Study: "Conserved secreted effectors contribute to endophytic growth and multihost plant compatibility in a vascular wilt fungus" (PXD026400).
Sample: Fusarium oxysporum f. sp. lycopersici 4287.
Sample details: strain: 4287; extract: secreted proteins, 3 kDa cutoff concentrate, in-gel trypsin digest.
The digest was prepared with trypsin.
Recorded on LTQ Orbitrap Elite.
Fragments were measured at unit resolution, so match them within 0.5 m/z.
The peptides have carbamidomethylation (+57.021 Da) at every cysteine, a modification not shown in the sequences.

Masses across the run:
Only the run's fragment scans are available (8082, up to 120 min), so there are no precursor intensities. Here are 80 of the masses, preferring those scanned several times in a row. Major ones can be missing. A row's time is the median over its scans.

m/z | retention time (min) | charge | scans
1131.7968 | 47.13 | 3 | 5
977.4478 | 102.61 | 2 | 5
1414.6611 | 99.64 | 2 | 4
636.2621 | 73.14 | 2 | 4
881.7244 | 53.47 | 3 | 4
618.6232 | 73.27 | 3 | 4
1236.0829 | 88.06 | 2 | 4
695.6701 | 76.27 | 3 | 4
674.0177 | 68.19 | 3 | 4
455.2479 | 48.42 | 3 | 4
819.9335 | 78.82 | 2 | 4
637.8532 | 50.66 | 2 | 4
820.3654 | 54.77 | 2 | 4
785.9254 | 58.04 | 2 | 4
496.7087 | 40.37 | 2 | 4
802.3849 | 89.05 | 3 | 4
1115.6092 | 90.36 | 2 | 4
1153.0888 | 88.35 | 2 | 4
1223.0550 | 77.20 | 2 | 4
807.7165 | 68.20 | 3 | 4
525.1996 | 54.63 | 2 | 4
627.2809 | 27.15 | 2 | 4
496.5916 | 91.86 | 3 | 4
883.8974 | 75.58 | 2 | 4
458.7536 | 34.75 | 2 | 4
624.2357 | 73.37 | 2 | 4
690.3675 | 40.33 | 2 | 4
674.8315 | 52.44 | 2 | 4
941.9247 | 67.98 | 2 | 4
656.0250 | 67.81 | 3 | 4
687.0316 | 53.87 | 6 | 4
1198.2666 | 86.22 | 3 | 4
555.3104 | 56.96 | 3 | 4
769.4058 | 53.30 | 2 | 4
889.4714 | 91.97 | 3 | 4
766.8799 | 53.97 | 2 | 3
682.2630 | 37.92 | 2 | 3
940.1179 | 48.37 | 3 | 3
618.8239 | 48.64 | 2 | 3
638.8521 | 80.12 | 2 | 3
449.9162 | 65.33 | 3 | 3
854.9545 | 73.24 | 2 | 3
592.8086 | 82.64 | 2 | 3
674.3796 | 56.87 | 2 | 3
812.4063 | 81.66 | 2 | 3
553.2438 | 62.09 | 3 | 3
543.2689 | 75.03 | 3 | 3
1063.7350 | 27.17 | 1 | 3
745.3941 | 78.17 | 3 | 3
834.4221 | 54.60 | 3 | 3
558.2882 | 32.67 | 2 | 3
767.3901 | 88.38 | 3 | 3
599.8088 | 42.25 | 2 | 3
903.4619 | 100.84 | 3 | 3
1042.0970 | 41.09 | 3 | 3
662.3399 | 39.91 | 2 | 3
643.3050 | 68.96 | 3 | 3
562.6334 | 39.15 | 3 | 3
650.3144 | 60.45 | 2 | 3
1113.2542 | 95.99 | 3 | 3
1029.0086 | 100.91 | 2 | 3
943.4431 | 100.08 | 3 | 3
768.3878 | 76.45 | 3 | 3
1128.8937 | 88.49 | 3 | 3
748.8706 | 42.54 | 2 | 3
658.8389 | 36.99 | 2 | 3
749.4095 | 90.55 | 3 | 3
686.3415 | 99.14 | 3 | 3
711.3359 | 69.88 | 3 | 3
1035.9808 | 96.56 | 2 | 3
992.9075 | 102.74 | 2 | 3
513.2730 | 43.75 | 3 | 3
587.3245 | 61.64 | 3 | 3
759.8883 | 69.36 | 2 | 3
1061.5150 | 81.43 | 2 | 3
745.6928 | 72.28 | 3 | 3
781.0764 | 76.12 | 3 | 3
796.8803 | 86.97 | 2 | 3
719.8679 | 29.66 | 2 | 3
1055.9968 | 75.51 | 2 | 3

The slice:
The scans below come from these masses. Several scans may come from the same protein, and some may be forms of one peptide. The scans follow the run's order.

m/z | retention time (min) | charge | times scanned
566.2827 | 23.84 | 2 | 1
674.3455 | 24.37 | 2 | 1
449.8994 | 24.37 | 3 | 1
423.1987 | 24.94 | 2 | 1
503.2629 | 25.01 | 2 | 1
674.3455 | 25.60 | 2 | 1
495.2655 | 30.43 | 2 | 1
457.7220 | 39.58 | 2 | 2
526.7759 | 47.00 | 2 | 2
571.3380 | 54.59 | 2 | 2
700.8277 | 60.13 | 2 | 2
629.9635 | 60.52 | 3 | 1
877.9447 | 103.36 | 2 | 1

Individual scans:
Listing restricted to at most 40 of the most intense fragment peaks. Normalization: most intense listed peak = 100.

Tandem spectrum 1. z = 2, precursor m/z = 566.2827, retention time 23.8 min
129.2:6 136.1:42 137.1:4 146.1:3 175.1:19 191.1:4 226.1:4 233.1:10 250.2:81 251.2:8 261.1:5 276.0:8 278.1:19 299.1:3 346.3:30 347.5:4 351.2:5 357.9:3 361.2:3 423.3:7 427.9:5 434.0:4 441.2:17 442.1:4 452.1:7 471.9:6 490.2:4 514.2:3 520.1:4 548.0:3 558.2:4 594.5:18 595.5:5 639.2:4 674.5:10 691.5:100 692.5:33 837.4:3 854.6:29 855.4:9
Fragment matches: 136.1: immonium Y | 175.1: y1 | 250.2: a2 | 261.1: b2-17 | 278.1: b2 | 346.3: y6^2+ | 423.3: b3-18 | 427.9: y7^2+ | 441.2: b3 | 442.1: b3 isotope | 594.5: y5 | 674.5: y6-17 | 691.5: y6 | 692.5: y6 isotope | 854.6: y7 | 855.4: y7 isotope
Peptide: NYYPGAYKR
Conf.: 0.95
From: glucan 1,3-beta-glucosidase (FOXG_10041, A0A0J9WPR1)

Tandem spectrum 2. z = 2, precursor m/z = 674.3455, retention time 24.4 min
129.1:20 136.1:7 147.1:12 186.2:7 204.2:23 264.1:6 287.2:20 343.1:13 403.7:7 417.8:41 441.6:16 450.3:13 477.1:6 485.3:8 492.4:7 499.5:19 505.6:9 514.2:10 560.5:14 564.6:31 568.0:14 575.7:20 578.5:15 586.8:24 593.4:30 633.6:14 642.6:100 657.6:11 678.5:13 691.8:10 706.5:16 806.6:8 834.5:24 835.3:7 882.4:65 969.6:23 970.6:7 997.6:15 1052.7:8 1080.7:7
Fragment matches: 129.1: y1-18 | 136.1: immonium Y | 147.1: y1 | 186.2: y2-18 | 204.2: y2 | 343.1: b3 | 417.8: b7^2+ | 499.5: b8^2+ | 514.2: y4 | 593.4: b5 | 642.6: y5 | 678.5: a6 | 706.5: b6 | 806.6: a7 | 834.5: b7 | 835.3: b7 isotope | 969.6: a8 | 997.6: b8
Peptide: ADRLHIQYM[Oxidation]GK
Conf.: 0.99
From: glucan 1,3-beta-glucosidase (FOXG_10041, A0A0J9WPR1)

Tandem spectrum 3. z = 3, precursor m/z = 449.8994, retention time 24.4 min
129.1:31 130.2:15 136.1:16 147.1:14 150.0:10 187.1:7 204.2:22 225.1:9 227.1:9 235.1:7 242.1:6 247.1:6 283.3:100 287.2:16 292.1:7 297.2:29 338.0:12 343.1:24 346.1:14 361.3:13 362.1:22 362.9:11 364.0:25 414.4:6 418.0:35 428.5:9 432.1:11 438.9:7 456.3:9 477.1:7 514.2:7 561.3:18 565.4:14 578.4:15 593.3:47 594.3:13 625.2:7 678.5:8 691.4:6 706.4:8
Same neutral mass as scan 2, in a different charge state and at about the same time. The peaks in common include scan 2's b3, b5, b6, b7^2+, y1, y2 and y4.
Fragment matches: 129.1: y1-18 | 136.1: immonium Y | 147.1: y1 | 187.1: b2 | 204.2: y2 | 297.2: b5^2+ | 343.1: b3 | 418.0: b7^2+ | 456.3: b4 | 514.2: y4 | 593.3: b5 | 594.3: b5 isotope | 625.2: y5-17 | 706.4: b6
Peptide: ADRLHIQYM[Oxidation]GK
Conf.: 0.99
From: glucan 1,3-beta-glucosidase (FOXG_10041, A0A0J9WPR1)

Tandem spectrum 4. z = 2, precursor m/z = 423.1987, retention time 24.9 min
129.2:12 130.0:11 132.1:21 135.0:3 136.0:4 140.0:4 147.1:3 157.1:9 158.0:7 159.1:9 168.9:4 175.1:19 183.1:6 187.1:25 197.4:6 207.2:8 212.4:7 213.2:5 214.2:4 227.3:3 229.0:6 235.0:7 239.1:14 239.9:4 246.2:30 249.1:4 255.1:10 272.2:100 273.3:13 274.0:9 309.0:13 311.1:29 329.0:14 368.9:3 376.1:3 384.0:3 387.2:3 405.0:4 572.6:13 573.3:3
Fragment matches: 157.1: y1-18 | 159.1: immonium W | 175.1: y1 | 246.2: a2 | 255.1: y2-17 | 272.2: y2 | 387.2: y3
Peptide: SWGAGDPR
Conf.: 0.40
From: glucan 1,3-beta-glucosidase (FOXG_10041, A0A0J9WPR1), if the peptide is right

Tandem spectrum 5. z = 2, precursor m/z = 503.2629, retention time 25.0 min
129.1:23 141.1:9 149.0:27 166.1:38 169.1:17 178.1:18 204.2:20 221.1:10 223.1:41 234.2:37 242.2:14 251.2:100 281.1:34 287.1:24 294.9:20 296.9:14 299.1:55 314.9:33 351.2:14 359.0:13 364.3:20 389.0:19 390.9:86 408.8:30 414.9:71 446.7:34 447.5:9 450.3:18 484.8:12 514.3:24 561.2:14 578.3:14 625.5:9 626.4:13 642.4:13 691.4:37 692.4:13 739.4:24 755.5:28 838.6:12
Against scan 3, this peptide measures about 342.17 Da lighter. The peaks in common include that scan's y2 and y4. Shifted by that mass: scan 3's b5 to 251.2 (b2 here), b6 to 364.3 (b3 here).
Fragment matches: 129.1: y1-18 | 204.2: y2 | 223.1: a2 | 251.2: b2 | 351.2: y3 | 364.3: b3 | 446.7: y7^2+ | 514.3: y4 | 642.4: y5 | 755.5: y6
Peptide: LHIQYM[Oxidation]GK
Conf.: 0.99
From: glucan 1,3-beta-glucosidase (FOXG_10041, A0A0J9WPR1)

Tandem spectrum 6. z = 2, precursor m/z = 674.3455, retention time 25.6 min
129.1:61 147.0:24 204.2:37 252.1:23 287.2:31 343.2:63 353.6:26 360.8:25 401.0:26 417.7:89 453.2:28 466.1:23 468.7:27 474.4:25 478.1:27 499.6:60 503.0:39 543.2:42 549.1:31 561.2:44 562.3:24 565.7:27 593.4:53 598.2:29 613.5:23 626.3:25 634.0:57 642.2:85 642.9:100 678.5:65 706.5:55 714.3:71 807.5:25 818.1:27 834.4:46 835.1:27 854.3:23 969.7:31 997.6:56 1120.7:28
Same precursor as scan 2. Shared peaks include scan 2's b6, b7, b7^2+, b8, b8^2+, y1, y2 and y5.
Fragment matches: 129.1: y1-18 | 147.0: y1 | 204.2: y2 | 343.2: b3 | 417.7: b7^2+ | 499.6: b8^2+ | 593.4: b5 | 642.2: y5 | 706.5: b6 | 834.4: b7 | 997.6: b8
Peptide: ADRLHIQYM[Oxidation]GK
Conf.: 0.99
From: glucan 1,3-beta-glucosidase (FOXG_10041, A0A0J9WPR1)

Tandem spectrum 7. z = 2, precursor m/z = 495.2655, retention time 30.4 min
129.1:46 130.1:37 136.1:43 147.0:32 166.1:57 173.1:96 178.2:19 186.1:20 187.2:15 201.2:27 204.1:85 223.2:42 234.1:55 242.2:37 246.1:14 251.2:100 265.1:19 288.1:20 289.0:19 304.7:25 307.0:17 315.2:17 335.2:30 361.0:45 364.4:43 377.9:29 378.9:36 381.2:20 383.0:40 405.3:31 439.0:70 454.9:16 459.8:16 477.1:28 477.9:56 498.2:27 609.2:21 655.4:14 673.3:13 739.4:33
Compared with scan 5, the neutral mass is about 15.99 Da lighter. Recurring here: scan 5's b2, b3 and y2. Shifted by that mass, divided by the ion's charge: scan 5's y3 to 335.2, y4 to 498.2, y6 to 739.4, y7^2+ to 439.0.
Fragment matches: 129.1: y1-18 | 136.1: immonium Y | 147.0: y1 | 186.1: y2-18 | 204.1: y2 | 223.2: a2 | 251.2: b2 | 335.2: y3 | 364.4: b3 | 439.0: y7^2+ | 498.2: y4 | 655.4: b5 | 739.4: y6
Peptide: LHIQYMGK
Conf.: 0.99
From: glucan 1,3-beta-glucosidase (FOXG_10041, A0A0J9WPR1)

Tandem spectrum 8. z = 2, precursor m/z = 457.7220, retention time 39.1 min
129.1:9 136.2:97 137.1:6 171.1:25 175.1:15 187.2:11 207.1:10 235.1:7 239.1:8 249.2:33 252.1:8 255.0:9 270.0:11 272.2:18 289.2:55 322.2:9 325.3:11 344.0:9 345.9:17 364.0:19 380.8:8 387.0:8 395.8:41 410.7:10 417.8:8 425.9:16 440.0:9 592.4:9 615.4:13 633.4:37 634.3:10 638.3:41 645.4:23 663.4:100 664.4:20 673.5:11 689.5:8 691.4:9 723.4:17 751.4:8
Fragment matches: 175.1: y1 | 249.2: a2 | 272.2: y2-17 | 289.2: y2 | 364.0: b3 | 638.3: y5 | 751.4: y6
Peptide: YLSFDNR
Conf.: 0.80
From: glucan 1,3-beta-glucosidase (FOXG_10041, A0A0J9WPR1), if the peptide is right

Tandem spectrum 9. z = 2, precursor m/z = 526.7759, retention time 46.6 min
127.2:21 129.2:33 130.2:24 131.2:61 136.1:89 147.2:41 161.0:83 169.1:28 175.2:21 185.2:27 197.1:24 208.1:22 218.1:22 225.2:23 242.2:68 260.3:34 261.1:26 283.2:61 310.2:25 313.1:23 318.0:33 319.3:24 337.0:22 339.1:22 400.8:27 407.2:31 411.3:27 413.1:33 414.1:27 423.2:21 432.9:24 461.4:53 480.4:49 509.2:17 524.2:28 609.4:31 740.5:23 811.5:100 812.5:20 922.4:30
Fragment matches: 129.2: y1-18 | 136.1: immonium Y | 147.2: y1 | 225.2: b2-17 | 242.2: b2 | 260.3: y2 | 313.1: b3 | 423.2: y3 | 480.4: y4 | 609.4: y5 | 740.5: y6 | 811.5: y7 | 812.5: y7 isotope
Peptide: IQAMEGYLK
Conf.: 0.99
From: glucan 1,3-beta-glucosidase (FOXG_10041, A0A0J9WPR1)

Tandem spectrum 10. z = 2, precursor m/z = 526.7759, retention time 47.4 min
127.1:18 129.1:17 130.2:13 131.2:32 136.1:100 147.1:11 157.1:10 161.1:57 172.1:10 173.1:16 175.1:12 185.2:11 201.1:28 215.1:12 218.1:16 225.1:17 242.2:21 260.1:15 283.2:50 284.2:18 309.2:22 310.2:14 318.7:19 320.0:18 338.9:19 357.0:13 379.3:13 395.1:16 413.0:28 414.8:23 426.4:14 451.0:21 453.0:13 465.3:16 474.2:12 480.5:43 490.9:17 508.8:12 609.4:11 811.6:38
The same precursor as scan 9. The peaks in common include that scan's b2, y1, y2, y4, y5 and y7.
Fragment matches: 129.1: y1-18 | 136.1: immonium Y | 147.1: y1 | 225.1: b2-17 | 242.2: b2 | 260.1: y2 | 426.4: b4-18 | 480.5: y4 | 609.4: y5 | 811.6: y7
Peptide: IQAMEGYLK
Conf.: 0.99
From: glucan 1,3-beta-glucosidase (FOXG_10041, A0A0J9WPR1)

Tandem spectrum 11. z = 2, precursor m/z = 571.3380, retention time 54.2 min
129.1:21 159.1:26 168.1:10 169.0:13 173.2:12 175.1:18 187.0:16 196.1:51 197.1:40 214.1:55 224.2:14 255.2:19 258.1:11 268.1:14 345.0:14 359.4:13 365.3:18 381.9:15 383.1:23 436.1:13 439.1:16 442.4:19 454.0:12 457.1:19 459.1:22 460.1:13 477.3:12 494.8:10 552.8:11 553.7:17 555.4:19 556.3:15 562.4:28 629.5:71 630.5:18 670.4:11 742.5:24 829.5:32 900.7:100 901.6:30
Fragment matches: 175.1: y1 | 214.1: a2 | 224.2: b2-18 | 345.0: y3 | 459.1: y4 | 555.4: y5-17 | 562.4: precursor-18^2+ | 629.5: y6 | 630.5: y6 isotope | 742.5: y7 | 829.5: y8 | 900.7: y9 | 901.6: y9 isotope
Peptide: QIASLGLNAVR
Conf.: 0.99
From: glucan 1,3-beta-glucosidase (FOXG_10041, A0A0J9WPR1)

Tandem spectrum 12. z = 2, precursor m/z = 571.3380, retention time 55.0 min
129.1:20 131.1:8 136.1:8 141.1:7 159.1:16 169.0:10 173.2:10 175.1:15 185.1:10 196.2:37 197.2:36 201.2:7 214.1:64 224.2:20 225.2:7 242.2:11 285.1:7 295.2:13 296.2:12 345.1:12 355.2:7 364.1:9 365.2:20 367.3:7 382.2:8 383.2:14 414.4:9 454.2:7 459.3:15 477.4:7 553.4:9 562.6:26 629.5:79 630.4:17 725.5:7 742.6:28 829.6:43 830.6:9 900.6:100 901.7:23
Same precursor as scan 11. Recurring here: that scan's y1, y3, y4, y6, y7, y8 and y9.
Fragment matches: 175.1: y1 | 214.1: a2 | 224.2: b2-18 | 242.2: b2 | 285.1: a3 | 295.2: b3-18 | 345.1: y3 | 382.2: b4-18 | 383.2: b4-17 | 459.3: y4 | 553.4: b6-17 | 562.6: precursor-18^2+ | 629.5: y6 | 630.4: y6 isotope | 725.5: y7-17 | 742.6: y7 | 829.6: y8 | 830.6: y8 isotope | 900.6: y9 | 901.7: y9 isotope
Peptide: QIASLGLNAVR
Conf.: 0.99
From: glucan 1,3-beta-glucosidase (FOXG_10041, A0A0J9WPR1)

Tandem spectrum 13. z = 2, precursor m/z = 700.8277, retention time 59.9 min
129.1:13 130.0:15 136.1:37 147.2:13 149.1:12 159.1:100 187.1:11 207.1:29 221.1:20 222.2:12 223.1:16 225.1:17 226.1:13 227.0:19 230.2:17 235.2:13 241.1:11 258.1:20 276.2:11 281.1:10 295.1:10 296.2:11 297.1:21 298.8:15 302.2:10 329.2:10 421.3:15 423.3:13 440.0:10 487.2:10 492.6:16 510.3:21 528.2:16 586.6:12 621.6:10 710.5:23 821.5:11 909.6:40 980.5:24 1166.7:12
Fragment matches: 129.1: y1-18 | 136.1: immonium Y | 147.2: y1 | 159.1: immonium W | 207.1: a2 | 235.2: b2 | 258.1: y2-18 | 276.2: y2 | 421.3: b3 | 423.3: y3 | 510.3: y4 | 710.5: y6 | 821.5: y7-17 | 909.6: y8 | 980.5: y9 | 1166.7: y10
Peptide: AYWAAQAESFEK
Conf.: 0.99
From: glucan 1,3-beta-glucosidase (FOXG_10041, A0A0J9WPR1)

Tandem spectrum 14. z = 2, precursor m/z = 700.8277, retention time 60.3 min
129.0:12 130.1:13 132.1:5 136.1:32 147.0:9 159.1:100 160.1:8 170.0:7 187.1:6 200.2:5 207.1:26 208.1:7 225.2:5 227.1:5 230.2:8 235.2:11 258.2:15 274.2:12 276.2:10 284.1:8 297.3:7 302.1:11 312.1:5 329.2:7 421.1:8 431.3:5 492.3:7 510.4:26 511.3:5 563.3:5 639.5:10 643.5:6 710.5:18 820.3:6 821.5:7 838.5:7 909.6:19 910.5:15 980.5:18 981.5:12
Same precursor as scan 13 and at about the same time. The peaks in common include that scan's b2, b3, y1, y2, y4, y6, y8 and y9.
Fragment matches: 129.0: y1-18 | 130.1: y1-17 | 136.1: immonium Y | 147.0: y1 | 159.1: immonium W | 207.1: a2 | 235.2: b2 | 258.2: y2-18 | 276.2: y2 | 421.1: b3 | 510.4: y4 | 511.3: y4 isotope | 563.3: b5 | 639.5: y5 | 710.5: y6 | 820.3: y7-18 | 821.5: y7-17 | 838.5: y7 | 909.6: y8 | 980.5: y9 | 981.5: y9 isotope
Peptide: AYWAAQAESFEK
Conf.: 0.99
From: glucan 1,3-beta-glucosidase (FOXG_10041, A0A0J9WPR1)

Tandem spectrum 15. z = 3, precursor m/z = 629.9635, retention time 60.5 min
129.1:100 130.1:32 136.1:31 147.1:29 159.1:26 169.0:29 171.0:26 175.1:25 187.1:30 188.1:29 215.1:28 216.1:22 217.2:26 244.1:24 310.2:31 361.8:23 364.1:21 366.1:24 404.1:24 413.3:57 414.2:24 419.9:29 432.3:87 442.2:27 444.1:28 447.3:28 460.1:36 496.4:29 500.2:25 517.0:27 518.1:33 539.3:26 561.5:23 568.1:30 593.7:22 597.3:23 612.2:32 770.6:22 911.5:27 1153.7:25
Fragment matches: 129.1: y1-18 | 136.1: immonium Y | 147.1: y1 | 159.1: immonium W | 310.2: y2 | 442.2: b4-18 | 447.3: y7-18^2+ | 460.1: b4 | 518.1: b9^2+ | 597.3: y4 | 770.6: y12-18^2+ | 911.5: y7 | 1153.7: y9
Peptide: NTDEFKIEGQETWYK
Conf.: 0.99
From: glucan 1,3-beta-glucosidase (FOXG_10041, A0A0J9WPR1)

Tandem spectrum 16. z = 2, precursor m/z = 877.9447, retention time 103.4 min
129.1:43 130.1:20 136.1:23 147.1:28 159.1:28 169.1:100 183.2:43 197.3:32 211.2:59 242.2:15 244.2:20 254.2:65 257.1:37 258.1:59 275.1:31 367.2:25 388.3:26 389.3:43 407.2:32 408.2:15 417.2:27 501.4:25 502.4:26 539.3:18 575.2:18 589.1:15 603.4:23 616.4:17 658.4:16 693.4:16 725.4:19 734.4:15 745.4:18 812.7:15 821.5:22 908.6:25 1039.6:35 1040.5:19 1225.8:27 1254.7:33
Fragment matches: 129.1: y1-18 | 136.1: immonium Y | 147.1: y1 | 159.1: immonium W | 183.2: a2 | 211.2: b2 | 257.1: y2-18 | 258.1: y2-17 | 275.1: y2 | 367.2: b4 | 388.3: y3 | 501.4: y4 | 502.4: a5 | 616.4: y5 | 745.4: y6 | 812.7: y13-18^2+ | 821.5: y13^2+ | 908.6: y7 | 1039.6: y8 | 1040.5: y8 isotope | 1225.8: y9 | 1254.7: b10
Peptide: IPVGYWMYEDIIQK
Conf.: 0.99
From: glucan 1,3-beta-glucosidase (FOXG_10041, A0A0J9WPR1)

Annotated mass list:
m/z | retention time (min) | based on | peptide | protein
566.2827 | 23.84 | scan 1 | NYYPGAYKR | glucan 1,3-beta-glucosidase (A0A0J9WPR1)
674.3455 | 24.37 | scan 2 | ADRLHIQYM[Oxidation]GK | glucan 1,3-beta-glucosidase (A0A0J9WPR1)
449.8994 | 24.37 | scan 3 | ADRLHIQYM[Oxidation]GK | glucan 1,3-beta-glucosidase (A0A0J9WPR1)
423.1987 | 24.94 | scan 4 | SWGAGDPR (only a guess) | glucan 1,3-beta-glucosidase (A0A0J9WPR1), if the peptide is right
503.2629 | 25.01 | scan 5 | LHIQYM[Oxidation]GK | glucan 1,3-beta-glucosidase (A0A0J9WPR1)
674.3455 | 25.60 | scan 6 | ADRLHIQYM[Oxidation]GK | glucan 1,3-beta-glucosidase (A0A0J9WPR1)
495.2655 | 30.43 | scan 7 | LHIQYMGK | glucan 1,3-beta-glucosidase (A0A0J9WPR1)
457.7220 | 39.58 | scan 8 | YLSFDNR (uncertain) | glucan 1,3-beta-glucosidase (A0A0J9WPR1), if the peptide is right
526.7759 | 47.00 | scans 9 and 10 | IQAMEGYLK | glucan 1,3-beta-glucosidase (A0A0J9WPR1)
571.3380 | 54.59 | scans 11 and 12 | QIASLGLNAVR | glucan 1,3-beta-glucosidase (A0A0J9WPR1)
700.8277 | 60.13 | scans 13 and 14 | AYWAAQAESFEK | glucan 1,3-beta-glucosidase (A0A0J9WPR1)
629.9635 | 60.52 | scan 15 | NTDEFKIEGQETWYK | glucan 1,3-beta-glucosidase (A0A0J9WPR1)
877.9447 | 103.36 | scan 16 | IPVGYWMYEDIIQK | glucan 1,3-beta-glucosidase (A0A0J9WPR1)

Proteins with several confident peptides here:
- Scans 1, 2, 3, 5, 6, 7, 9, 10, 11, 12, 13, 14, 15 and 16: 8 peptides of glucan 1,3-beta-glucosidase (FOXG_10041, A0A0J9WPR1). These scans cover residues 105-129, 236-253, 257-267 and 333-359 of its 410 residues. Scans 4 and 8 may belong here too.